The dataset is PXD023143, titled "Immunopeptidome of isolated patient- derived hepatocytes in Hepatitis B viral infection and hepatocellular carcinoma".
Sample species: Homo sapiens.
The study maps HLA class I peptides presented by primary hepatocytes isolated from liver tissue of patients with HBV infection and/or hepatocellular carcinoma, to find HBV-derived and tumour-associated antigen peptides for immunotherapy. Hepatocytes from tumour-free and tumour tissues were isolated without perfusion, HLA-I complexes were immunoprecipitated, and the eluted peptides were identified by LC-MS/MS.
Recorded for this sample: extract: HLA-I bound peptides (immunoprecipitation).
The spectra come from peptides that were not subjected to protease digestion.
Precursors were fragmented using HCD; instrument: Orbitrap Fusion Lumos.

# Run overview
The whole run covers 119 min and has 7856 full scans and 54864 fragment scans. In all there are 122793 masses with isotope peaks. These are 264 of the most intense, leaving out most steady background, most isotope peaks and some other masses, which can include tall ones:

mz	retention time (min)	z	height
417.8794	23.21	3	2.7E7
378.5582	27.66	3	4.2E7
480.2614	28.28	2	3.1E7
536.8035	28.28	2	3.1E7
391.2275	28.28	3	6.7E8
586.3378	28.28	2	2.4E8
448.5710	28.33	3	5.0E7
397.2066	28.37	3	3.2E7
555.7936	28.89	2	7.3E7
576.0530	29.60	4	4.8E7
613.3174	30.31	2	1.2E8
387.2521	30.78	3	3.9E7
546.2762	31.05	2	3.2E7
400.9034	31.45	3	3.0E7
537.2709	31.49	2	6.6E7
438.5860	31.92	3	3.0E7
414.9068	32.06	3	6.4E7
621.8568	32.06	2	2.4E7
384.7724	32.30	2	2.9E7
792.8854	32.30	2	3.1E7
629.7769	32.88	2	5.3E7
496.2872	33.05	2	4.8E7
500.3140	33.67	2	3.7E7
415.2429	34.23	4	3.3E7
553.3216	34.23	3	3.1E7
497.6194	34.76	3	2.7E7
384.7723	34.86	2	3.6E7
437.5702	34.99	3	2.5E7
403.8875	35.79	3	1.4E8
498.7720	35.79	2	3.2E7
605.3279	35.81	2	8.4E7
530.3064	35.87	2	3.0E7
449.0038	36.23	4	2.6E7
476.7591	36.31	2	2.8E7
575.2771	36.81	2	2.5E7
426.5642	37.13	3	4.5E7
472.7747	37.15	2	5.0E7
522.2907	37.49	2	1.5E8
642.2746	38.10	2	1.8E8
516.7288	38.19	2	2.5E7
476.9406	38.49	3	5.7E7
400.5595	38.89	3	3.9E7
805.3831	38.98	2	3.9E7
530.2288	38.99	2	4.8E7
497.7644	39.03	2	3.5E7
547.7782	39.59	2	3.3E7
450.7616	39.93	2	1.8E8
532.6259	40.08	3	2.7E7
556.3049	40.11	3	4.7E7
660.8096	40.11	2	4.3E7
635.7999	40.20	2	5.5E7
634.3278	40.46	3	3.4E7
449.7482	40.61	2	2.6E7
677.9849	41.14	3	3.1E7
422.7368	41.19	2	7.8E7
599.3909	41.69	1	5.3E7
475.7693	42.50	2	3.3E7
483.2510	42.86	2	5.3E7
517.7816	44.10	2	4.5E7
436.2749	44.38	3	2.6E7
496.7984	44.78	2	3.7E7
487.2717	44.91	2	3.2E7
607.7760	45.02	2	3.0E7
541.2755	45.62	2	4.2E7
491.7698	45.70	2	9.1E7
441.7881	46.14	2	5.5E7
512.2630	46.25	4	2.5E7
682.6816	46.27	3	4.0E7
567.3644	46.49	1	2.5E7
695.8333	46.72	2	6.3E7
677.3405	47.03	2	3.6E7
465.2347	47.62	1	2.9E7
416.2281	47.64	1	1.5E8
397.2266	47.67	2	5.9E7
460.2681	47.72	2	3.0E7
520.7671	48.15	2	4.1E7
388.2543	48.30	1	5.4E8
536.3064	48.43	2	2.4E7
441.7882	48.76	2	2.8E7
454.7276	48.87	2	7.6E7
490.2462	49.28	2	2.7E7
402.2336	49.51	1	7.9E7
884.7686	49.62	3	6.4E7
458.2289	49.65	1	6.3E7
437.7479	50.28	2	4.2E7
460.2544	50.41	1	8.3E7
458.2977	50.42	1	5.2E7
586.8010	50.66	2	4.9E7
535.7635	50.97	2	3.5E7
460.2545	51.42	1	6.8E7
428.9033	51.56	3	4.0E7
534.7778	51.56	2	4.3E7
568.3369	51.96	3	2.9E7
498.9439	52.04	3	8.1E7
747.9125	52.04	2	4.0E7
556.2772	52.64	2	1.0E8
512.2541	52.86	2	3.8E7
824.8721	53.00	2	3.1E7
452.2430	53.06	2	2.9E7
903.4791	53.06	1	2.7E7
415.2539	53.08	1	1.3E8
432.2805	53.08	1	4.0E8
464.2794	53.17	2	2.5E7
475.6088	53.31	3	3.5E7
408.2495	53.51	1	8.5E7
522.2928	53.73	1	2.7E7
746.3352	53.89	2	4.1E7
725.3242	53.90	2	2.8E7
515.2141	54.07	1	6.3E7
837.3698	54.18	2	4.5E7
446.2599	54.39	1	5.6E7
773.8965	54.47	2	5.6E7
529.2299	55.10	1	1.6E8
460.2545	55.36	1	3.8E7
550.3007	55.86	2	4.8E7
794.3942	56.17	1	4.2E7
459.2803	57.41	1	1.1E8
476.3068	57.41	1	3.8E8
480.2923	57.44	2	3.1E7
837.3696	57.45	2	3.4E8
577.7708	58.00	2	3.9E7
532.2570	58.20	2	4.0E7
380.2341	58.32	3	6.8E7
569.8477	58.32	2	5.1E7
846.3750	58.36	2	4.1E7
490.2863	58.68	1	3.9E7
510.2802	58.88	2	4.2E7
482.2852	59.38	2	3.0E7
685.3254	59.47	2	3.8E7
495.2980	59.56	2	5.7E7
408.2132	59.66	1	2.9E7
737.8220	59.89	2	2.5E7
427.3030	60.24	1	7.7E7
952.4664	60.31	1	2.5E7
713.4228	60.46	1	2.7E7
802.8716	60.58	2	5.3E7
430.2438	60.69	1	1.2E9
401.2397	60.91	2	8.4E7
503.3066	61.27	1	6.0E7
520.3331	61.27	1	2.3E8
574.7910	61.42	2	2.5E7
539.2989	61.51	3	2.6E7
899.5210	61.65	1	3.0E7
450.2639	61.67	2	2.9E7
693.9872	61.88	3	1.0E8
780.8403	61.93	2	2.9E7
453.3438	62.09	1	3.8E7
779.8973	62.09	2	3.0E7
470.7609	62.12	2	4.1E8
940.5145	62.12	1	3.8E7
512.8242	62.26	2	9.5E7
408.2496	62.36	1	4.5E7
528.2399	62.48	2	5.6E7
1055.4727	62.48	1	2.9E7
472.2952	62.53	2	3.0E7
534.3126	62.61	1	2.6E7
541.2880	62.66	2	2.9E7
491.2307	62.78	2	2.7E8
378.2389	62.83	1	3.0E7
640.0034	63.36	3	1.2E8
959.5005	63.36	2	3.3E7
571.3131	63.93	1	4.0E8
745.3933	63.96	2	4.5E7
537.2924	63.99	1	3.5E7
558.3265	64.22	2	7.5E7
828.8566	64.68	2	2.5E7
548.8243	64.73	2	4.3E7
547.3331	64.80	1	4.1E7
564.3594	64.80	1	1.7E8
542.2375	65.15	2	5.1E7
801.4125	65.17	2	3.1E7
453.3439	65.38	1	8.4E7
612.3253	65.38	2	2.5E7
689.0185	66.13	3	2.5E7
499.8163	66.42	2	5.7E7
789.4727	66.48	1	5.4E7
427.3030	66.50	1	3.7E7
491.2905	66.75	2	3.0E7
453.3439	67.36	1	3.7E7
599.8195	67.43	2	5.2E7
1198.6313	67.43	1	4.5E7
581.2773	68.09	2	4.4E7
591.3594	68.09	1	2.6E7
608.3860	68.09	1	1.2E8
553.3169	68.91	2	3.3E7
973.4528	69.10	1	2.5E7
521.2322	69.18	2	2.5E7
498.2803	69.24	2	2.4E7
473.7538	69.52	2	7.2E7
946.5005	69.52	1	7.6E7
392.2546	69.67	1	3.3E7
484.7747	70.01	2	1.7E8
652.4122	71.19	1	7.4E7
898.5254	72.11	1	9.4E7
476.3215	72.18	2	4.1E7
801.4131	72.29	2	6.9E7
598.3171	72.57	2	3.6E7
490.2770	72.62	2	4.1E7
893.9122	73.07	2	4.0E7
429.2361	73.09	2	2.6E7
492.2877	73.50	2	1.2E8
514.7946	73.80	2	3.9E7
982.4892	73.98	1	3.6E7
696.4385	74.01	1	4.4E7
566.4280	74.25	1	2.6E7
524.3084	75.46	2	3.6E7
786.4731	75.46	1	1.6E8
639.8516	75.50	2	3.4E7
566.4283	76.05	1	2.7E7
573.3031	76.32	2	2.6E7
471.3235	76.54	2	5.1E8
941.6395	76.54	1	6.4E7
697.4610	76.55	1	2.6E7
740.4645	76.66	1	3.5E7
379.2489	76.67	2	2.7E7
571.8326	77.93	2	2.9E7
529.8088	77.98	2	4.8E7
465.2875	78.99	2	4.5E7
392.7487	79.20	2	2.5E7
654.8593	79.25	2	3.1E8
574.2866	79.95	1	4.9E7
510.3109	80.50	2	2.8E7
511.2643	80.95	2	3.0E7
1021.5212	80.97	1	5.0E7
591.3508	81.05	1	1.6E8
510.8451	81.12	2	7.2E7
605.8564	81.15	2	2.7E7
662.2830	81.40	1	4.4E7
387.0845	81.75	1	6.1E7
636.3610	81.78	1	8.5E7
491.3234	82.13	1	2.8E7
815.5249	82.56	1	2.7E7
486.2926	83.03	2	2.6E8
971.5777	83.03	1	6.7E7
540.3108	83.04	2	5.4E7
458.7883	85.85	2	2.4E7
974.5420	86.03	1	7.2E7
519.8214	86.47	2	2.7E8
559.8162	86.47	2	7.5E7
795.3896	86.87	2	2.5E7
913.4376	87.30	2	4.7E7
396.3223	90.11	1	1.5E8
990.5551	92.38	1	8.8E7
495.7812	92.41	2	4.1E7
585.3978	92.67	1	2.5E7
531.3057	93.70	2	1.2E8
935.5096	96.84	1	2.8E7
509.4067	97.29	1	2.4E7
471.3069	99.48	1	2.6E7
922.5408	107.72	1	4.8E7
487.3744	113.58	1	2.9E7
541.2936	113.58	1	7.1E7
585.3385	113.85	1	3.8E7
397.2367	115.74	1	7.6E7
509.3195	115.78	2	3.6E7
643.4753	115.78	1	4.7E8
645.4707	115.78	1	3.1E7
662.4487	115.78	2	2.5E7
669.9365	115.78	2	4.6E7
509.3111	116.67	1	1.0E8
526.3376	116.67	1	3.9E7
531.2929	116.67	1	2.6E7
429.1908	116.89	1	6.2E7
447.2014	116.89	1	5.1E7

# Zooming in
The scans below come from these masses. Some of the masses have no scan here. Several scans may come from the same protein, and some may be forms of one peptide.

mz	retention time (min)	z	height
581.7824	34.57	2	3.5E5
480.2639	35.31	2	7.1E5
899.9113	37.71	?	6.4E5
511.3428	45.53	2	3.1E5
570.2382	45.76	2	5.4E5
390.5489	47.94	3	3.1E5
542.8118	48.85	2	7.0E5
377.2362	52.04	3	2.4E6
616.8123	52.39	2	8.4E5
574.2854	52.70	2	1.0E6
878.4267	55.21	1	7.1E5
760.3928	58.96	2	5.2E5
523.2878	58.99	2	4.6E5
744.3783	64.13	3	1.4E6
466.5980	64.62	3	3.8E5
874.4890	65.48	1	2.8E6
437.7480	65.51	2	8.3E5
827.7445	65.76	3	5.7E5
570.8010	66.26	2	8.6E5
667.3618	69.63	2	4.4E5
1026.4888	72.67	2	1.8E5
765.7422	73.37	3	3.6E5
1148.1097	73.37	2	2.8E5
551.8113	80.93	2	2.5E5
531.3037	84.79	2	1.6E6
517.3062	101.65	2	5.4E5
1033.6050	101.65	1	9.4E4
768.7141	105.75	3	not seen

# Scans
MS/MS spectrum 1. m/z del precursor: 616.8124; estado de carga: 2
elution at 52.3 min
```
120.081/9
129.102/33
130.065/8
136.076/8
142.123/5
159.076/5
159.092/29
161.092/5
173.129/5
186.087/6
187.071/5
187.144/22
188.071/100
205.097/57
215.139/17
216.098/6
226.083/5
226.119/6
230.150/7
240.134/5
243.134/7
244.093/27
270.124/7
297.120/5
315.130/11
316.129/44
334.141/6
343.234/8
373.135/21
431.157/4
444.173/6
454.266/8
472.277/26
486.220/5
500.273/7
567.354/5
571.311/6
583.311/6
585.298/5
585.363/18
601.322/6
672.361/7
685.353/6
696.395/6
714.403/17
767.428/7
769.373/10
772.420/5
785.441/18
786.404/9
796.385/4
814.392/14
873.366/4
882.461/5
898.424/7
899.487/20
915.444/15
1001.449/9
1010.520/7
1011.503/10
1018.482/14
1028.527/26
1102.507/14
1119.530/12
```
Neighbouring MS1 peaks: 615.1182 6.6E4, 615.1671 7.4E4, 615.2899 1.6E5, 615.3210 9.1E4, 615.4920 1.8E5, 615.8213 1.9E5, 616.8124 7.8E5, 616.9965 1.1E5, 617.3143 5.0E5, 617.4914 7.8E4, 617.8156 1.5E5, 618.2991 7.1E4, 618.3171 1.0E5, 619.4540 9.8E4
Interpreted peaks: y1+ +W (205.097); y2+ +E (334.141); y8+ (1018.482); y9+ +T (1119.530); b2+ +IT (215.139); b3+ +K (343.234); b4+ +E (472.277); b5+ +I (585.363); b6+ +E (714.403); b7+ +A (785.441); b8+ +N (899.487); b9+ +E (1028.527); y2-H2O+ (316.129); y3-NH3+ (431.157); y7-NH3+ (873.366); y8-NH3+ (1001.449); y9-NH3+ (1102.507); b4-H2O+ (454.266); b5-H2O+ (567.354); b6-H2O+ (696.395); b7-H2O+ (767.428); b8-NH3+ (882.461); b9-H2O+ (1010.520); b9-NH3+ (1011.503); a2+ (187.144); internal AN (186.087); internal NE-CO (216.098); internal NE-H2O (226.083); internal TK (230.150); internal EI (243.134); internal NE (244.093); internal EAN-H2O (297.120); internal EAN (315.130); internal EANE (444.173); internal KEIE (500.273); imm(W) (159.092)
Hits:
  ITKEIEANEW	high, 99%
Protein: Transforming acidic coiled-coil-containing protein 1 (TACC1, O75410)

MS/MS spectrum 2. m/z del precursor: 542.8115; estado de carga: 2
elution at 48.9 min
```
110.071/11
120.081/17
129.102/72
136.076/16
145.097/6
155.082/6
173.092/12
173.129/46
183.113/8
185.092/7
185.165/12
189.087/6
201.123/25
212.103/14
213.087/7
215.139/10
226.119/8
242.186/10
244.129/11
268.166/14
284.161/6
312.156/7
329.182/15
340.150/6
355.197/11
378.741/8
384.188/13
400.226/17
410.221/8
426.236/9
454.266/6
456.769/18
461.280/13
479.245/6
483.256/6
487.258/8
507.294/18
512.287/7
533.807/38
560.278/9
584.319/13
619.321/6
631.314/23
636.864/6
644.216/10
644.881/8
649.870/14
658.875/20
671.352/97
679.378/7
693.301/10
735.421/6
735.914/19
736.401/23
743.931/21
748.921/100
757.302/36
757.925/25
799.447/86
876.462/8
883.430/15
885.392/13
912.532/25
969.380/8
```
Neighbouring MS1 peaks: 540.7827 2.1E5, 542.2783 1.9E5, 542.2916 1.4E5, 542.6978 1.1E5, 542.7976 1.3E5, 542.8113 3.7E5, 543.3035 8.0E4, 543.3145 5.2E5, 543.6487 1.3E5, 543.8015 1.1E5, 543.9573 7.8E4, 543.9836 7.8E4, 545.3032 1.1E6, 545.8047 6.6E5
Interpreted peaks: y4+ (584.319); y5+ +S (671.352); y6+ +K (799.447); y6++ (400.226); y7+ +I (912.532); y7++ (456.769); y8++ +T (507.294); b2+ +AT (173.092); b7++ (378.741); b2-H2O+ (155.082); b3-H2O+ (268.166); a2+ (145.097); parent-H2O++ (533.807); imm(F) (120.081); imm(Y) (136.076)
Hits:
  ATIKSVRFY	high, 99%
Protein: Presenilin-2 (PSEN2, P49810)

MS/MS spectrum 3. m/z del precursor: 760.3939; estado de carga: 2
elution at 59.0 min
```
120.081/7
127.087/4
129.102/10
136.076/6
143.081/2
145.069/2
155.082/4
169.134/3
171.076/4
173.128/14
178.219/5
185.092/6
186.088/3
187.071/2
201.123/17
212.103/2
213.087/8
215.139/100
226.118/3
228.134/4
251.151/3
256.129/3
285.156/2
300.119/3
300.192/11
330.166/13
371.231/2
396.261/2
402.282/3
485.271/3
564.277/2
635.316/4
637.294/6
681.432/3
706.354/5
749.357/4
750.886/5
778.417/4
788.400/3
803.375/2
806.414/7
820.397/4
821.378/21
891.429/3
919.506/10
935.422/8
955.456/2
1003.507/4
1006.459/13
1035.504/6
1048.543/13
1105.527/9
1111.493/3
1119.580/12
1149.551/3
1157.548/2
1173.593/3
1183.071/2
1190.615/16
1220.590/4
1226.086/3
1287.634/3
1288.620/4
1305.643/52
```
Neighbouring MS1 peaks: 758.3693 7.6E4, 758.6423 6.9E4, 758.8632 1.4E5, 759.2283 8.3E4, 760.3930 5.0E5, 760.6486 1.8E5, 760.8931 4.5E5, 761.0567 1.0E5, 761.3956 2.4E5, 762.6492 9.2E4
Interpreted peaks: y2+ +PV (215.139); y3+ +D (330.166); y10+ (1035.504); y11+ +N (1149.551); y12+ +A (1220.590); b2+ +SL (201.123); b3+ +V (300.192); b4+ +A (371.231); b5+ +N (485.271); b8+ +PSH (806.414); b9+ +L (919.506); b10+ +E (1048.543); b11+ +A (1119.580); b12+ +A (1190.615); b13+ +D (1305.643); b8-H2O+ (788.400); b12-NH3+ (1173.593); b13-H2O+ (1287.634); b13-NH3+ (1288.620); a2+ (173.128); a8+ (778.417); internal AA (143.081); internal PS (185.092); internal AN (186.088); internal AD (187.071); internal NP (212.103); internal DP (213.087); internal HL (251.151); internal VAN (285.156); internal PSHLE (564.277); internal PSHLEA (635.316)
Hits:
  SLVANPSHLEAADPV	high, 99%
Protein: 2-oxoglutarate dehydrogenase complex component E1 (OGDH, Q02218)

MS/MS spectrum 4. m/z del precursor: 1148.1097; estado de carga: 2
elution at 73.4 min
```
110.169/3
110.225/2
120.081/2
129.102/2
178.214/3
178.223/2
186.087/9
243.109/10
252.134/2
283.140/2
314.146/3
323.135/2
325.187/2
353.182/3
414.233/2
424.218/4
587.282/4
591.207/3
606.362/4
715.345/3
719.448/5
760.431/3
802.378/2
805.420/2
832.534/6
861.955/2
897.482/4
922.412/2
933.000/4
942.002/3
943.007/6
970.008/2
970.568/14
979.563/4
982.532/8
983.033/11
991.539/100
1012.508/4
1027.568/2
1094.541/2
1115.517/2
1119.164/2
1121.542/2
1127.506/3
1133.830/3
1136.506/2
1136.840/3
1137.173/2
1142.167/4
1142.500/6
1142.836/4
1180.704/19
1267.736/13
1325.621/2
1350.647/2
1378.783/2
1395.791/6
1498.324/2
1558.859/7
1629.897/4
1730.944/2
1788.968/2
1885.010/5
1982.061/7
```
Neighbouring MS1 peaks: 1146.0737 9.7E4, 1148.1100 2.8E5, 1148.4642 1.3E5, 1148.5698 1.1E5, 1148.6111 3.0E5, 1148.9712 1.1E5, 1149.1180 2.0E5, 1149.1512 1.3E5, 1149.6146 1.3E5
Interpreted peaks: y8+ (760.431); y10+ +PL (970.568); y12+ +PL (1180.704); y13+ +S (1267.736); y14+ +Q (1395.791); y15+ +Y (1558.859); y16+ +A (1629.897); y17+ +T (1730.944); y19+ +PG (1885.010); y19++ (943.007); y20+ +P (1982.061); y20++ (991.539); b2+ +NA (186.087); b3+ +G (243.109); b4+ +A (314.146); b12+ (1115.517); y20-H2O++ (982.532); y20-NH3++ (983.033); internal PPG (252.134); internal PPGT (353.182); internal PPGTA (424.218); internal PPGTAY (587.282)
Hits:
  NAGAPPGTAYQSPLPLSRGSLAAV	high, 99%
Protein: 2-oxoglutarate dehydrogenase complex component E1 (OGDH, Q02218)

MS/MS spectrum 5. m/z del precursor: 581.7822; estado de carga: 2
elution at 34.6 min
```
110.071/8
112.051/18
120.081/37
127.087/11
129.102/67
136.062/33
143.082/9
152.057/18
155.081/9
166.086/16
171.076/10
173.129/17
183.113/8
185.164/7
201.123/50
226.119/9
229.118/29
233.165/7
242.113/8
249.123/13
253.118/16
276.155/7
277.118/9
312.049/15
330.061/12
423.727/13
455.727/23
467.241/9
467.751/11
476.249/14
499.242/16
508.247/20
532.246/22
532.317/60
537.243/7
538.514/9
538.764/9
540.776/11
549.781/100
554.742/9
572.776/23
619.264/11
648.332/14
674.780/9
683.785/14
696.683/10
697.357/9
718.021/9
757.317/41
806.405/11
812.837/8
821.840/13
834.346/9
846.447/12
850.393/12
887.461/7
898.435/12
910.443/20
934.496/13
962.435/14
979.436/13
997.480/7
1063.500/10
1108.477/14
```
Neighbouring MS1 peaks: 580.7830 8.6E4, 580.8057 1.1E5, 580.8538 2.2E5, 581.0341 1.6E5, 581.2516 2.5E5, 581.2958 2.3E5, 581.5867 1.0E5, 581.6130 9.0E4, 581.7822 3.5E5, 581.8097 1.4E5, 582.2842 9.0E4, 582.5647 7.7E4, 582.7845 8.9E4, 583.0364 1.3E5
Interpreted peaks: y1+ +F (166.086); y2+ +S (253.118); y6+ (834.346); y7+ +K (962.435); y8++ +T (532.246); b2+ +VT (201.123); b7+ (910.443); b7++ (455.727); b8+ +S (997.480); b8++ (499.242); b2-H2O+ (183.113); b7-CH4SO+ (846.447); a2+ (173.129); parent-CH4SO++ (549.781); parent-H2O++ (572.776); imm(F) (120.081)
Hits:
  VTKRM(+15.99)YDSF	high, 99%
Protein: Sestrin-1 (SESN1, Q9Y6P5)
Probably mixed in: VEFEEEESDKRESE [z=3] - b2+ (229.118); y5+ (648.332); y7+ (850.393); y8+ (979.436); y9+ (1108.477)

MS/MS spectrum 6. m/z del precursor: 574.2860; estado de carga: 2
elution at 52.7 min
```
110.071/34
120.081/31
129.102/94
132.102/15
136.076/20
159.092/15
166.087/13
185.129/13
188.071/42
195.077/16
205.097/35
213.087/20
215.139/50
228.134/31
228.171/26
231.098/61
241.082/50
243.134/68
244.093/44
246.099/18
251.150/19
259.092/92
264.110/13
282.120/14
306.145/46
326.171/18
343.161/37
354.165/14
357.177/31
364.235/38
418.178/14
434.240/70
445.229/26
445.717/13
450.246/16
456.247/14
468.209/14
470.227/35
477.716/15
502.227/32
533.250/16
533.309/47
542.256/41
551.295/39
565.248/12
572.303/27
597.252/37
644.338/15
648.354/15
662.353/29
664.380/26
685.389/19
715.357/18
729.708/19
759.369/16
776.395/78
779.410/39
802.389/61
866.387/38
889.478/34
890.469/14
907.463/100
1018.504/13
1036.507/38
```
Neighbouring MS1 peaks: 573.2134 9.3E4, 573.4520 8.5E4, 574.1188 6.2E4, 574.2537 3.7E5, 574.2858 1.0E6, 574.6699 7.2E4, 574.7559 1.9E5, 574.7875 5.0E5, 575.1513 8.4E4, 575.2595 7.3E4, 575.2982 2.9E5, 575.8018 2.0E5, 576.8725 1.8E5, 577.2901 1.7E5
Interpreted peaks: y1+ +W (205.097); y2+ +T (306.145); y3+ +K (434.240); y4+ +V (533.309); y5+ +E (662.353); y6+ +N (776.395); y7+ +I (889.478); b2+ +EE (259.092); y5-H2O+ (644.338); y6-NH3+ (759.369); b2-H2O+ (241.082); b3-H2O+ (354.165); b4-H2O+ (468.209); b5-H2O+ (597.252); a2+ (231.098); internal NEV (343.161); internal EIN (357.177); internal INEV (456.247); imm(W) (159.092)
Hits:
  EEINEVKTW	high, 99%
Protein: Inhibitor of nuclear factor kappa-B kinase-interacting protein (IKBIP, Q70UQ0)

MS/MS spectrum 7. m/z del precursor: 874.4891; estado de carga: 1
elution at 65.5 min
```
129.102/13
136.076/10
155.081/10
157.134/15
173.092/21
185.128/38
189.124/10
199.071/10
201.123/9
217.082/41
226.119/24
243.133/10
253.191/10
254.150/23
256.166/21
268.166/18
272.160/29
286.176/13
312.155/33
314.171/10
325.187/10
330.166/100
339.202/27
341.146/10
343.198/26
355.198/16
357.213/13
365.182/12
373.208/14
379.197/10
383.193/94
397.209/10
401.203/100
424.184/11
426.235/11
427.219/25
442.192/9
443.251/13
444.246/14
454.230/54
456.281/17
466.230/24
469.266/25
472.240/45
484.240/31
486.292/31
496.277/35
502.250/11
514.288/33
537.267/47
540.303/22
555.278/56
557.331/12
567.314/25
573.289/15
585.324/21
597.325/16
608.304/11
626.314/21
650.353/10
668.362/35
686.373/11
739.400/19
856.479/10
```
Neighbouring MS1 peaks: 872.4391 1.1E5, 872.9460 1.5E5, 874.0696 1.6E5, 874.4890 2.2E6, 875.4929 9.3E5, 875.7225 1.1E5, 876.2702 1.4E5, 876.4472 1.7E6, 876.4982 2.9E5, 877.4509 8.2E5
Interpreted peaks: y2+ +AV (189.124); b2+ +AL (185.128); b3+ +S (272.160); b4+ +E (401.203); b5+ +L (514.288); b6+ +A (585.324); b7+ +T (686.373); y4-H2O+ (343.198); y5-H2O+ (456.281); b4-H2O+ (383.193); b5-H2O+ (496.277); b6-H2O+ (567.314); b7-H2O+ (668.362); b8-H2O+ (739.400); a2+ (157.134); a4+ (373.208); a5+ (486.292); a6+ (557.331); parent-H2O+ (856.479); internal LAT-H2O (268.166); internal LAT (286.176); internal LSE-H2O (312.155); internal ELA (314.171); internal LSE (330.166); internal LATA (357.213); internal LSEL (443.251)
Hits:
  ALSELATAV	high, 99%
Protein: Protein C1orf43 (C1orf43, Q9BWL3)

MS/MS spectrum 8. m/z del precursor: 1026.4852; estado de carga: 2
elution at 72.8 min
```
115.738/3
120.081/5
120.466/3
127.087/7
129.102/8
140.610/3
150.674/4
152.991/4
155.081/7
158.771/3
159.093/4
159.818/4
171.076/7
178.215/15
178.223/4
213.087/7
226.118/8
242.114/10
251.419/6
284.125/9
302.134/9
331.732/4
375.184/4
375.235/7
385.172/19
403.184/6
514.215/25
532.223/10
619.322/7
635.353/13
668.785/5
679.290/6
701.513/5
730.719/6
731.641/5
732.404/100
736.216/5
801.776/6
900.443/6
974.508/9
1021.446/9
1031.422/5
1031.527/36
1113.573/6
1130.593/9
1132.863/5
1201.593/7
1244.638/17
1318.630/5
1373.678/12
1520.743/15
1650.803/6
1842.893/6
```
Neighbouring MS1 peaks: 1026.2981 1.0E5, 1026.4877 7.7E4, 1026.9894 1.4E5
Interpreted peaks: y3+ +SRI (375.235); y5+ +PY (635.353); y6+ +P (732.404); y8+ +NQ (974.508); y9+ +G (1031.527); y10+ +V (1130.593); y11+ +N (1244.638); y12+ +E (1373.678); y13+ +F (1520.743); b3+ +(+42.01)-TSA (302.134); b4+ +T (403.184); b5+ +E (532.223); b6+ +F (679.290); b9+ +ENV (1021.446); y10-NH3+ (1113.573); b2-H2O+ (213.087); b3-H2O+ (284.125); b4-H2O+ (385.172); b5-H2O+ (514.215); a4+ (375.184); internal QP (226.118); imm(F) (120.081)
Hits:
  (+42.01)-TSATEFENVGNQPPYSRI	high, 99%
Protein: Spectrin beta chain, erythrocytic (SPTB, P11277)

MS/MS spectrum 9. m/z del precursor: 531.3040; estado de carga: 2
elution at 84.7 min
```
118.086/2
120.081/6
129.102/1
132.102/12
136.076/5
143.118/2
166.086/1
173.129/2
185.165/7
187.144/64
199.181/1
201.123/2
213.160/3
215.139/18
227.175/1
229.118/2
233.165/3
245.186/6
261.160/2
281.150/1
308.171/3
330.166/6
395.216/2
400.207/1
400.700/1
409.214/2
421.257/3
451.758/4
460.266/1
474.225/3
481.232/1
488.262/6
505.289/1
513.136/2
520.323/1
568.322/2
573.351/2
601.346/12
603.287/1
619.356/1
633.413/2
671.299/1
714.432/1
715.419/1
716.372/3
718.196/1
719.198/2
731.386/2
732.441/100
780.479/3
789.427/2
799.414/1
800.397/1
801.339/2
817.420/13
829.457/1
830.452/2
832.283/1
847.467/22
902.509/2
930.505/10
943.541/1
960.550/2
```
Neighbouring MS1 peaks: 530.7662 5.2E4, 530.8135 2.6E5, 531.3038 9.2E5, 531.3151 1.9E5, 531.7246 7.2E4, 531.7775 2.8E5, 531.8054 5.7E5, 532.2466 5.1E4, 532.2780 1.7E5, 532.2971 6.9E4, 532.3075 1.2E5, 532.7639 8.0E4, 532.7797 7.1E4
Interpreted peaks: y1+ +L (132.102); y2+ +L (245.186); y6+ (732.441); y7+ +D (847.467); y8+ +L (960.550); b2+ +TL (215.139); b3+ +D (330.166); b7+ (817.420); b7++ (409.214); b8+ +L (930.505); y2-H2O+ (227.175); y6-H2O+ (714.432); y6-NH3+ (715.419); y7-H2O+ (829.457); b7-H2O+ (799.414); b7-NH3+ (800.397); b7-H2O++ (400.207); b7-NH3++ (400.700); a2+ (187.144); a7+ (789.427); a8+ (902.509); internal LD-CO (201.123); internal LD (229.118); internal FL-CO (233.165); internal FL (261.160); internal PRSF (488.262); internal PRSFL (601.346); imm(F) (120.081)
Hits:
  TLDPRSFLL	high, 99%
Protein: Proteinase-activated receptor 1 (F2R, P25116)
Probably mixed in: VLLGHIFYV [z=2] - y1+ (118.086); b2+ (213.160); y2+ (281.150); b5+ (520.323); b6+ (633.413); b7+ (780.479); b8+ (943.541)

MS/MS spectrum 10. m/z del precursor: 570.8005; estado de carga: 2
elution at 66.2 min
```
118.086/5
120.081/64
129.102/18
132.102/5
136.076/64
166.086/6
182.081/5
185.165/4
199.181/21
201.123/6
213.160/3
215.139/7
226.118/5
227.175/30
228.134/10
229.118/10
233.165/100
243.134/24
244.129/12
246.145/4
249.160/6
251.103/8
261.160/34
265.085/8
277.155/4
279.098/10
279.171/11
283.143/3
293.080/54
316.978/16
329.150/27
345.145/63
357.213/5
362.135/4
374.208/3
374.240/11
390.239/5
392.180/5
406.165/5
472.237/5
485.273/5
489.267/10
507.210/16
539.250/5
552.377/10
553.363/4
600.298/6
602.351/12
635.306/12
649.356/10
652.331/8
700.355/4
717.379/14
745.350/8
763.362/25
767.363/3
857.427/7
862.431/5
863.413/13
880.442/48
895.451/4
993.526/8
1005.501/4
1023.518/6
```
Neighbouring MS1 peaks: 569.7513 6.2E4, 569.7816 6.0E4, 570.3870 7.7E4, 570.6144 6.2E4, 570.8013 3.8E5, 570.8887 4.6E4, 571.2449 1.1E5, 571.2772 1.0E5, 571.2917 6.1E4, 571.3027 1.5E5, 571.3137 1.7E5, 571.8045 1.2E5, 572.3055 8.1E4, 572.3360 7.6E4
Interpreted peaks: y1+ +V (118.086); y2+ +Q (246.145); y3+ +K (374.240); y4+ +D (489.267); y5+ +L (602.351); y6+ +D (717.379); y7+ +Y (880.442); y8+ +L (993.526); b2+ +FL (261.160); b4+ +YD (539.250); b5+ +L (652.331); b6+ +D (767.363); b7+ +K (895.451); b8+ +Q (1023.518); y2-H2O+ (228.134); y2-NH3+ (229.118); y3-NH3+ (357.213); y4-NH3+ (472.237); y6-NH3+ (700.355); y7-H2O+ (862.431); y7-NH3+ (863.413); b8-H2O+ (1005.501); a2+ (233.165); internal DK (244.129); internal LY-CO (249.160); internal YD-CO (251.103); internal LY (277.155); internal YD (279.098); internal LYD (392.180); internal LDKQ (485.273); internal YDLD (507.210); imm(F) (120.081); imm(Y) (136.076)
Hits:
  FLYDLDKQV	high, 99%
Protein: Rho family-interacting cell polarization regulator 1 (RIPOR1, Q6ZS17)

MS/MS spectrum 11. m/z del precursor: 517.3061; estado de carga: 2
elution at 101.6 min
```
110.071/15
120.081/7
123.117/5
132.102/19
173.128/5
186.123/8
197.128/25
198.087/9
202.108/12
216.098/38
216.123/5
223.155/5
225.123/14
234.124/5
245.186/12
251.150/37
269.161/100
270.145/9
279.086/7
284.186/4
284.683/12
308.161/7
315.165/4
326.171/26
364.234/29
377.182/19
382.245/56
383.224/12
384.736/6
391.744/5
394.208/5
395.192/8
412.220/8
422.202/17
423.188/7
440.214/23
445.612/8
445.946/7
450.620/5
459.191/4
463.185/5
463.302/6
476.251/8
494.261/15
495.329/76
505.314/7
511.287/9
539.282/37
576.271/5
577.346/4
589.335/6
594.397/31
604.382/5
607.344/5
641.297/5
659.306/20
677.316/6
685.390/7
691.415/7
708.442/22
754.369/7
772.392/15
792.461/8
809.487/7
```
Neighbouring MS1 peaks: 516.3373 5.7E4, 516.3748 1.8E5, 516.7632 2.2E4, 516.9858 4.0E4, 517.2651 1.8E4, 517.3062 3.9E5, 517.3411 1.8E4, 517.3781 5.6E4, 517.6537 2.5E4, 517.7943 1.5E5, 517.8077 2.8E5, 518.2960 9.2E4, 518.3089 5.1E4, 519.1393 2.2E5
Interpreted peaks: y1+ +L (132.102); y2+ +H (269.161); y3+ +L (382.245); y4+ +I (495.329); y5+ +V (594.397); y6+ +N (708.442); y7+ +T (809.487); b2+ +(-17.03)-QL (225.123); b3+ +T (326.171); b4+ +N (440.214); b5+ +V (539.282); y2-H2O+ (251.150); y3-H2O+ (364.234); y6-NH3+ (691.415); y7-NH3+ (792.461); b3-H2O+ (308.161); b4-H2O+ (422.202); b4-NH3+ (423.188); a2+ (197.128); a4+ (412.220); a5+ (511.287); internal TN-H2O (198.087); internal TN (216.098); internal TNV (315.165); internal VILH (463.302); imm(H) (110.071)
Hits:
  (-17.03)-QLTNVILHL	high, 99%
Protein: Mitochondrial dynamics protein MIEF1 (MIEF1, Q9NQG6)

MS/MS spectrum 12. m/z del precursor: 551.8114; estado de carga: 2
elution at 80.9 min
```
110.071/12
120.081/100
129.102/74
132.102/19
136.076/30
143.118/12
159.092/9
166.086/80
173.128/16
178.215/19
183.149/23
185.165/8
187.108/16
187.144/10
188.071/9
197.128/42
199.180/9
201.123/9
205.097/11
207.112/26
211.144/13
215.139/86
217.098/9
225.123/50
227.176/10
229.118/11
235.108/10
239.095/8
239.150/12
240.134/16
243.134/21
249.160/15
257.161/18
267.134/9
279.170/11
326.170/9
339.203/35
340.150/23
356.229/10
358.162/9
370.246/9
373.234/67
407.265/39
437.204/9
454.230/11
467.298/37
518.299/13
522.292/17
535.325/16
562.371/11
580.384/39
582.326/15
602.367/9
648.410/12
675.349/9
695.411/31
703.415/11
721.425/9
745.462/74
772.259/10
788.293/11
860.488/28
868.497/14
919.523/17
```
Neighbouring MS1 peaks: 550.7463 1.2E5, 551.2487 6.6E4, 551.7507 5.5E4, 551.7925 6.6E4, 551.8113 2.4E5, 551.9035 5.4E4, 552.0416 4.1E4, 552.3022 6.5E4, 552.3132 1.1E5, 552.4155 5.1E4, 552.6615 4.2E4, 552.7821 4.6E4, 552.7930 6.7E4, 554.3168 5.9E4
Interpreted peaks: y1+ +F (166.086); y2+ +L (279.170); y3+ +K (407.265); y4+ +Q (535.325); y5+ +I (648.410); y6+ +P (745.462); y6++ (373.234); y7+ +D (860.488); b2+ +EL (243.134); b3+ +D (358.162); y4-NH3+ (518.299); b2-H2O+ (225.123); b3-H2O+ (340.150); b4-H2O+ (437.204); b8-H2O+ (919.523); a2+ (215.139); internal PI-CO (183.149); internal LD-CO (201.123); internal PI (211.144); internal LD (229.118); internal QK (257.161); internal LDP (326.170); internal PIQ (339.203); internal IQK (370.246); internal DPIQ (454.230); internal PIQK (467.298); internal PIQKL (580.384); imm(F) (120.081)
Hits:
  ELDPIQKLF	high, 99%
Protein: ATP synthase peripheral stalk subunit F6, mitochondrial (ATP5PF, P18859)

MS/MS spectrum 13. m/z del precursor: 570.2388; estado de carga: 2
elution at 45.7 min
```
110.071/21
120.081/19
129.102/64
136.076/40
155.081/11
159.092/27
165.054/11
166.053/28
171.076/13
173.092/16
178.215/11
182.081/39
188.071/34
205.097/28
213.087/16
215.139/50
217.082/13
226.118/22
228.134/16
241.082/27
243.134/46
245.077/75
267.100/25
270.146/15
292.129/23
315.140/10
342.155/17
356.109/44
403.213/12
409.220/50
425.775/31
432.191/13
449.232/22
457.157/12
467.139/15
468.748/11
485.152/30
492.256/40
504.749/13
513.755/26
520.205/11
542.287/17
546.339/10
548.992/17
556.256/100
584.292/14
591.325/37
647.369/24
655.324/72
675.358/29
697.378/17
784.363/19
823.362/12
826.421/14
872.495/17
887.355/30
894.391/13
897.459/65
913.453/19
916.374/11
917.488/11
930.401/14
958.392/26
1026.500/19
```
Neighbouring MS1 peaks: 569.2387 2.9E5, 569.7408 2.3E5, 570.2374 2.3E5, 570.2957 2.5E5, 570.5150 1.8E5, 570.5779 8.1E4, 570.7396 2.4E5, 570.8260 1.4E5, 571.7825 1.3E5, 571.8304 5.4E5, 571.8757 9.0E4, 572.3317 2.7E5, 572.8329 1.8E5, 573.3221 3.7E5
Interpreted peaks: y1+ +Y (182.081); y3+ +RA (409.220); y4+ +M(+15.99) (556.256); y5+ +V (655.324); y6+ +E (784.363); b2+ +(-17.03)-QE (241.082); b3+ +D (356.109); b4+ +E (485.152); b7+ +VM(+15.99)R (887.355); b8+ +A (958.392); y4-CH4SO+ (492.256); y5-CH4SO+ (591.325); b4-H2O+ (467.139); b7-CH4SO+ (823.362); b8-CH4SO+ (894.391); a2+ (213.087); a4+ (457.157); a8+ (930.401); internal VM(+15.99)R (403.213); imm(Y) (136.076)
Hits:
  (-17.03)-QEDEVM(+15.99)RAY	high, 99%
Protein: Actin-related protein 2/3 complex subunit 3 (ARPC3, O15145)

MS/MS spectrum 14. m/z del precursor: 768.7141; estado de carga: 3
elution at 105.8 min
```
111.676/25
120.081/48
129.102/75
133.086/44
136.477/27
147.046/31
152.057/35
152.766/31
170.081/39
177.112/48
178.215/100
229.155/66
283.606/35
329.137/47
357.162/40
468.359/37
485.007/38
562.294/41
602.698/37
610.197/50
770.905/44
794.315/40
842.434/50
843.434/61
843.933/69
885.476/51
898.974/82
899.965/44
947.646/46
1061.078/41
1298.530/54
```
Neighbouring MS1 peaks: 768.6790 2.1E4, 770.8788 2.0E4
Interpreted peaks: none
Hits: no peptide assigned

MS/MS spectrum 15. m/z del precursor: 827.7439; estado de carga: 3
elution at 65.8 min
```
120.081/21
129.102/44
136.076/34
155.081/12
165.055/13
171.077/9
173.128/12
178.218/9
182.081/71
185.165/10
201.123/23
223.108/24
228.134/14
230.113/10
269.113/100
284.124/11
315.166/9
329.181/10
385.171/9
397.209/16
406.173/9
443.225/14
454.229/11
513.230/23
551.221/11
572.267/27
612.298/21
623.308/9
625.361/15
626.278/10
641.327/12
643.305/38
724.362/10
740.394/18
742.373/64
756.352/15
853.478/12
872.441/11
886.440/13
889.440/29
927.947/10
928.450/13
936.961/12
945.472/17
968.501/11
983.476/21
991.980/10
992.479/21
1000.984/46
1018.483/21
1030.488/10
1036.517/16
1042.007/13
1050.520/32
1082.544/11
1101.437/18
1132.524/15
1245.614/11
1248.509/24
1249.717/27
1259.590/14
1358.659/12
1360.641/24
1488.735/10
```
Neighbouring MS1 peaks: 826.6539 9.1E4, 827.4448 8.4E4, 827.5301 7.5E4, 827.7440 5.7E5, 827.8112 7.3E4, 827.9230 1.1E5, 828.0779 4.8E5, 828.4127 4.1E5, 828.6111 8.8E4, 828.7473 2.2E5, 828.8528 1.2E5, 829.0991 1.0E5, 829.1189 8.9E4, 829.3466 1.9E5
Interpreted peaks: y1+ +Y (182.081); y2+ +S (269.113); b3+ +ADK (315.166); b4+ +Q (443.225); b5+ +E (572.267); b6+ +A (643.305); b7+ +V (742.373); b8+ +F (889.440); b9+ +E (1018.483); b10+ +N (1132.524); b11+ +L (1245.614); b11++ (623.308); b12+ +D (1360.641); b13+ +K (1488.735); b17++ (936.961); b18++ +Q (1000.984); b19++ +V (1050.520); b6-NH3+ (626.278); b7-H2O+ (724.362); b17-H2O++ (927.947); b17-NH3++ (928.450); b18-H2O++ (991.980); b18-NH3++ (992.479); b19-NH3++ (1042.007); internal PG (155.081); internal IS-CO (173.128); internal IS (201.123); internal NL (228.134); internal TQ (230.113); internal PGE (284.124); internal TQV (329.181); internal PGET (385.171); internal PGETQ (513.230); internal PGETQV (612.298); imm(F) (120.081); imm(Y) (136.076)
Hits:
  ADKQEAVFENLDKPGETQVISY	high, 99%
Protein: Sulfide:quinone oxidoreductase, mitochondrial (SQOR, Q9Y6N5)

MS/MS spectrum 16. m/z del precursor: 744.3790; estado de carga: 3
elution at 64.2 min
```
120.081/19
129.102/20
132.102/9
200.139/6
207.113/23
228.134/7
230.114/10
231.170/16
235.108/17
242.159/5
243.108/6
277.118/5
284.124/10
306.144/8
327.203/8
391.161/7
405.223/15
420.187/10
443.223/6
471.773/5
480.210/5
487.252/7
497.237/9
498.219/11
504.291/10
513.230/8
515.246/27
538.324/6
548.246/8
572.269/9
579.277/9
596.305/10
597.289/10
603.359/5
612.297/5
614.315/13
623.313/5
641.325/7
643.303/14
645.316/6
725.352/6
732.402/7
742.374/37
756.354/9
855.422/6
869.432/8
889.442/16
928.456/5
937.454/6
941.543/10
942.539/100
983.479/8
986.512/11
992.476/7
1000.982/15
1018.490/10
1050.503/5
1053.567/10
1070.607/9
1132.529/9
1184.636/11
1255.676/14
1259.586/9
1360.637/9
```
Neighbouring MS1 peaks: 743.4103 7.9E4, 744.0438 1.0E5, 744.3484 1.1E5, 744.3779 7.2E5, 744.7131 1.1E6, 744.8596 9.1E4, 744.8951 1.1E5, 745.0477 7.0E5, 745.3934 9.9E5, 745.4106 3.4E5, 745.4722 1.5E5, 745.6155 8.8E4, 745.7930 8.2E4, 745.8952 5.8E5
Relative to scan 15, the neutral mass is about 250.09 Da lighter. The peaks in common include scan 15's b6+, b7+, b8+, b9+, b10+, b11++, b12+ and b18++.
Interpreted peaks: y1+ +I (132.102); y2+ +V (231.170); y9+ (986.512); b4+ (443.223); b5+ +E (572.269); b6+ +A (643.303); b7+ +V (742.374); b8+ +F (889.442); b9+ +E (1018.490); b10+ +N (1132.529); b11++ +L (623.313); b12+ +D (1360.637); b18++ (1000.982); b7-NH3+ (725.352); b18-NH3++ (992.476); internal PGE (284.124); internal FEN (391.161); internal PGETQ (513.230); internal PGETQV (612.297); imm(F) (120.081)
Hits:
  ADKQEAVFENLDKPGETQVI	high, 99%
Protein: Sulfide:quinone oxidoreductase, mitochondrial (SQOR, Q9Y6N5)

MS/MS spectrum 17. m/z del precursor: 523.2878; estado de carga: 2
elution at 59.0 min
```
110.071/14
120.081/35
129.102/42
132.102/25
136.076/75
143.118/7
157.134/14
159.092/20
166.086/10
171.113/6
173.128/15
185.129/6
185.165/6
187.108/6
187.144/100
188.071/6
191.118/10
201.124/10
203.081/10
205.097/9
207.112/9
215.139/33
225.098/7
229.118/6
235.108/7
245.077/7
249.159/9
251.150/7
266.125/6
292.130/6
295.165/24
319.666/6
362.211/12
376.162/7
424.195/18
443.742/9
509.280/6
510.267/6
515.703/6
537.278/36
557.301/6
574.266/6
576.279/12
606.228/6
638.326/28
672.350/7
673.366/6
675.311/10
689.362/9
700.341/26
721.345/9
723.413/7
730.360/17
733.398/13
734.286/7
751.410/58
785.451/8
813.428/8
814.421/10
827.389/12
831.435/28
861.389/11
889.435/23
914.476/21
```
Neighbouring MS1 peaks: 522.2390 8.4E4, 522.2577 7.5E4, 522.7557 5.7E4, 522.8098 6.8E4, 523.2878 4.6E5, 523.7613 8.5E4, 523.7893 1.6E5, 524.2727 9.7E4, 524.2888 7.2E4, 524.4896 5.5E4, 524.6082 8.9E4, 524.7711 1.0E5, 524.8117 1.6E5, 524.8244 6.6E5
Interpreted peaks: y1+ +I (132.102); y2+ +Y (295.165); y5+ +HQL (673.366); y7+ +AS (831.435); b2+ +TL (215.139); b5+ +ASH (510.267); b6+ +Q (638.326); b6++ (319.666); b7+ +L (751.410); b8+ +Y (914.476); y7-H2O+ (813.428); b7-H2O+ (733.398); a2+ (187.144); a7+ (723.413); internal LA-CO (157.134); internal LA (185.129); internal SH (225.098); internal HQ (266.125); internal ASHQ (424.195); imm(H) (110.071); imm(Y) (136.076)
Hits:
  TLASHQLYI	high, 99%
Protein: Presenilin-2 (PSEN2, P49810)

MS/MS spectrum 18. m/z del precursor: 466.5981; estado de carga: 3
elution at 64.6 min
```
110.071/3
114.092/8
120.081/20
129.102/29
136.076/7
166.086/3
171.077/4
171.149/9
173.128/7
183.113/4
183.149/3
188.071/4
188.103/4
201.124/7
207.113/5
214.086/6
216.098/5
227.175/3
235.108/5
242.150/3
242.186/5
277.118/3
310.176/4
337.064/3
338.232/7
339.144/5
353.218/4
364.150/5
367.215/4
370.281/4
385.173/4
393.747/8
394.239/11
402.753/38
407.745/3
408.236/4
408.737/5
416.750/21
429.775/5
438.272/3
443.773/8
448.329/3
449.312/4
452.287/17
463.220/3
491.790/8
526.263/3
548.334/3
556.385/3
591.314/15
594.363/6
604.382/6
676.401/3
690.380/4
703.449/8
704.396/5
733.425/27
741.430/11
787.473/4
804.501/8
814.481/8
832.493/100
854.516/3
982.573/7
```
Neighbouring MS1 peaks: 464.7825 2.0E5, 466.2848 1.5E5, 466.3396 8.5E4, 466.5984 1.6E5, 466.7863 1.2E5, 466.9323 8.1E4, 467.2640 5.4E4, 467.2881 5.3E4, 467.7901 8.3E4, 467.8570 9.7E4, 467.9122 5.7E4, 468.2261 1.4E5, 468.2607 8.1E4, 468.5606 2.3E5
Interpreted peaks: y2+ +KY (310.176); y3+ +K (438.272); y5+ +GV (594.363); y6+ +F (741.430); y7+ +I (854.516); y9+ +GA (982.573); y9++ (491.790); y10++ +L (548.334); b2+ +NT (216.098); b6-H2O+ (526.263); a2+ (188.103); imm(F) (120.081); imm(Y) (136.076)
Hits:
  NTSLGAIFGVKKY	high, 99%
Protein: Sulfide:quinone oxidoreductase, mitochondrial (SQOR, Q9Y6N5)

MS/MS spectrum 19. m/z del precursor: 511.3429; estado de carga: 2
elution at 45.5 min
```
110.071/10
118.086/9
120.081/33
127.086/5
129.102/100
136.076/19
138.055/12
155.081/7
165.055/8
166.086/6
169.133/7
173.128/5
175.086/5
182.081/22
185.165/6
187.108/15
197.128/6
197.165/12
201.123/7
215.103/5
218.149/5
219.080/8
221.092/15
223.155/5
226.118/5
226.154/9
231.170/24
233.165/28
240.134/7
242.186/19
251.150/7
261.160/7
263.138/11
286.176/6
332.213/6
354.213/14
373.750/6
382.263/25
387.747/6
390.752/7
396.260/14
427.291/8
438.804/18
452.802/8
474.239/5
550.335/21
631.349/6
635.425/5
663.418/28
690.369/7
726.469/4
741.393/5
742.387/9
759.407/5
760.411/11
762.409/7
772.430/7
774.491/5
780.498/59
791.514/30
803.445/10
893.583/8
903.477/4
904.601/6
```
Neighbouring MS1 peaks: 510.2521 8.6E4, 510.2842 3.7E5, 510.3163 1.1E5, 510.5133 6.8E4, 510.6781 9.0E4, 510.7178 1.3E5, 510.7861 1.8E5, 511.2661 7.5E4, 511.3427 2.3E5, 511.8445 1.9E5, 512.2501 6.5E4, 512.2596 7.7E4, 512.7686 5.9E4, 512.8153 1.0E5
Interpreted peaks: y1+ +V (118.086); y2+ +I (231.170); y4+ +PV (427.291); y7+ +PKQ (780.498); y7++ (390.752); y8+ +L (893.583); b2+ +KL (242.186); b7+ (791.514); b7++ (396.260); b8+ +I (904.601); b8++ (452.802); b7-NH3+ (774.491); b7-NH3++ (387.747); internal PKQ (354.213); internal PKQPV (550.335); internal PKQPVI (663.418)
Hits:
  KLPKQPVIV	high, 99%
Protein: Large ribosomal subunit protein uL15 (RPL27A, P46776)

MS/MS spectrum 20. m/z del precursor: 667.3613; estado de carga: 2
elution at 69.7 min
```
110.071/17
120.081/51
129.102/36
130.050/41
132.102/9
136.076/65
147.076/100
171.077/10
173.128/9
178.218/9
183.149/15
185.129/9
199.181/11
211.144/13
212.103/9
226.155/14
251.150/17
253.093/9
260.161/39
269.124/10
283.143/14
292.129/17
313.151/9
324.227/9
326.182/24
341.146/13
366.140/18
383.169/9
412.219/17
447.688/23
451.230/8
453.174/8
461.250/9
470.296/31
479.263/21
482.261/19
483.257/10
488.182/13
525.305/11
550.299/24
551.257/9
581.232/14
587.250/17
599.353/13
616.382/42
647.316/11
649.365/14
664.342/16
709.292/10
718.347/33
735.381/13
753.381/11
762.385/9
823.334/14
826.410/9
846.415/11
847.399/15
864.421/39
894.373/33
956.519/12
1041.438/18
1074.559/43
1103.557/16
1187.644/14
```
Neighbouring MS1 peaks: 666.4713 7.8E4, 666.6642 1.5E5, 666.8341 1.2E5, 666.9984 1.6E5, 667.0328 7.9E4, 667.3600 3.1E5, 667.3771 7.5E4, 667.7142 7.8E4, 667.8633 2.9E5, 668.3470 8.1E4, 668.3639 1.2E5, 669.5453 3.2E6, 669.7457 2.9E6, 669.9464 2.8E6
Interpreted peaks: none
Hits: no reliable match

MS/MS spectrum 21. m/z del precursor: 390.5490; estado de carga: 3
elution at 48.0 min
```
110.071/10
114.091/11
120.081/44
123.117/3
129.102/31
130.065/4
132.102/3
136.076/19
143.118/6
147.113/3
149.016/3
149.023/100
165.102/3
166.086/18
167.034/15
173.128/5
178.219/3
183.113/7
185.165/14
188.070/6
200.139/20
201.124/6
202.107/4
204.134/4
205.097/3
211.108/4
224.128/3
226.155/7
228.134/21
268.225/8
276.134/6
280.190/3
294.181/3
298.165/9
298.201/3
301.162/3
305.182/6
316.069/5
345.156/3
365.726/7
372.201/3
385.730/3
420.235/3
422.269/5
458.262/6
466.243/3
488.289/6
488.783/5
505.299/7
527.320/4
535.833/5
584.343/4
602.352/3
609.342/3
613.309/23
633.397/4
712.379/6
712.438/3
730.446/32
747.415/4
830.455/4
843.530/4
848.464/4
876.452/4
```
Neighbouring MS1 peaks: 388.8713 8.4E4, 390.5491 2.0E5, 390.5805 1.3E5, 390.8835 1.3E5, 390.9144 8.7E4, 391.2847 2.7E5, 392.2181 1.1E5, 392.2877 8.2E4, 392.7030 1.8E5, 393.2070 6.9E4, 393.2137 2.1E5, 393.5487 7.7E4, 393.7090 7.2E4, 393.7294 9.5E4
Interpreted peaks: y1+ +F (166.086); y5+ (613.309); y6+ +V (712.379); b4+ (458.262); b7++ +VGR (385.730); imm(F) (120.081); imm(Y) (136.076)
Hits:
  KTVEVGRAYF	fairly high, 90%
Protein: Eukaryotic peptide chain release factor GTP-binding subunit ERF3B (GSPT2, Q8IYD1) (or a close relative)
Probably mixed in: VLNLPKTVTGK [z=3] - y1+ (147.113); y2+ (204.134); y3+ (305.182); y5+ (505.299); y6+ (633.397); y7+ (730.446); y8+ (843.530)

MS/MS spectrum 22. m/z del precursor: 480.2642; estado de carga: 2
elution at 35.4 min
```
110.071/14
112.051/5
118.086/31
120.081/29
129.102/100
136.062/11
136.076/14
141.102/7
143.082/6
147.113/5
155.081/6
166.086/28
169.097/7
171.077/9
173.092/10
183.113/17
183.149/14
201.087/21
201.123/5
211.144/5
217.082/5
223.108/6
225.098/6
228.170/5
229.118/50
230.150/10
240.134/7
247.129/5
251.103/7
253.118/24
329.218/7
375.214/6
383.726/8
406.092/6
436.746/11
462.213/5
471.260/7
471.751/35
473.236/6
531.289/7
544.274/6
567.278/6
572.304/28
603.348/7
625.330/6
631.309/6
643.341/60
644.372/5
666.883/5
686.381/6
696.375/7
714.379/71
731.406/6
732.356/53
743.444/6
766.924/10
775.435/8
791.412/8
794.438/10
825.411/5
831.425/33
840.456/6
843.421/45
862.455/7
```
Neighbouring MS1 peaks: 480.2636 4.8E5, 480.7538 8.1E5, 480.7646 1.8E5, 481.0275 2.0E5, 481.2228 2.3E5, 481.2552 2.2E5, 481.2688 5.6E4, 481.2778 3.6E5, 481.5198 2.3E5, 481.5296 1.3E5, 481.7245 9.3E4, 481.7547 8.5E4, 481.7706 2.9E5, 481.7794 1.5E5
Interpreted peaks: y1+ +F (166.086); y2+ +S (253.118); y5+ +KSY (631.309); y6+ +T (732.356); y7+ +V (831.425); b2+ +KV (228.170); b3+ +T (329.218); b7+ (794.438); b2-NH3+ (211.144); parent-H2O++ (471.260); parent-NH3++ (471.751); imm(F) (120.081); imm(Y) (136.076)
Hits:
  KVTKSYSF	high, 98%
Protein: Nicotinamide phosphoribosyltransferase (NAMPT, P43490)

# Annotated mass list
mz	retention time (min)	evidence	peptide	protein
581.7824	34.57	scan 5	VTKRM(+15.99)YDSF	SESN1
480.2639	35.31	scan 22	KVTKSYSF	NAMPT
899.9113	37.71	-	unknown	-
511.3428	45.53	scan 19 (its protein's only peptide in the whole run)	KLPKQPVIV	RPL27A (rests on one peptide)
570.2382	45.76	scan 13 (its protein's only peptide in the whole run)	(-17.03)-QEDEVM(+15.99)RAY	ARPC3 (rests on one peptide)
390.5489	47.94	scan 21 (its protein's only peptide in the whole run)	KTVEVGRAYF	GSPT2 (or a close relative) (rests on one peptide)
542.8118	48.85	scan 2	ATIKSVRFY	PSEN2
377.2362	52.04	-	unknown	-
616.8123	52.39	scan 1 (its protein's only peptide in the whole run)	ITKEIEANEW	TACC1 (rests on one peptide)
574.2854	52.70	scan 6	EEINEVKTW	IKBIP
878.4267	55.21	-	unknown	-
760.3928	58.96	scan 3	SLVANPSHLEAADPV	OGDH
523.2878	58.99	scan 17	TLASHQLYI	PSEN2
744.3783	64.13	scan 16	ADKQEAVFENLDKPGETQVI	SQOR
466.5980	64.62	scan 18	NTSLGAIFGVKKY	SQOR
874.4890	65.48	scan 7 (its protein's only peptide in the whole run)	ALSELATAV	C1orf43 (rests on one peptide)
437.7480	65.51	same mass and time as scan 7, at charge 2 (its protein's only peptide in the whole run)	ALSELATAV	C1orf43 (rests on one peptide)
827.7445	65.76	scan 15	ADKQEAVFENLDKPGETQVISY	SQOR
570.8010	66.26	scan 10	FLYDLDKQV	RIPOR1
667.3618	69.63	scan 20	unknown	-
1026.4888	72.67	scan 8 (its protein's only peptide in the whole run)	(+42.01)-TSATEFENVGNQPPYSRI	SPTB (rests on one peptide)
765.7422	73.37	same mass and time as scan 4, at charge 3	NAGAPPGTAYQSPLPLSRGSLAAV	OGDH
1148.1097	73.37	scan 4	NAGAPPGTAYQSPLPLSRGSLAAV	OGDH
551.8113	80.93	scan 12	ELDPIQKLF	ATP5PF
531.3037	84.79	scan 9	TLDPRSFLL	F2R
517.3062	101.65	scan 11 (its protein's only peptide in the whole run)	(-17.03)-QLTNVILHL	MIEF1 (rests on one peptide)
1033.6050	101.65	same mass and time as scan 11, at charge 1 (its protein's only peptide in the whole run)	(-17.03)-QLTNVILHL	MIEF1 (rests on one peptide)
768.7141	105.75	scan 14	unknown	-

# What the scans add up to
- Scans 2 and 17: 2 peptides of Presenilin-2 (PSEN2, P49810). These scans cover residues 104-112 and 440-448 of its 448 residues.
- Scans 3 and 4: 2 peptides of 2-oxoglutarate dehydrogenase complex component E1 (OGDH, Q02218). These scans cover residues 84-107 and 369-383 of its 1023 residues.
- Scans 15, 16 and 18: 3 peptides of Sulfide:quinone oxidoreductase, mitochondrial (SQOR, Q9Y6N5). These scans cover residues 230-242 and 268-289 of its 450 residues.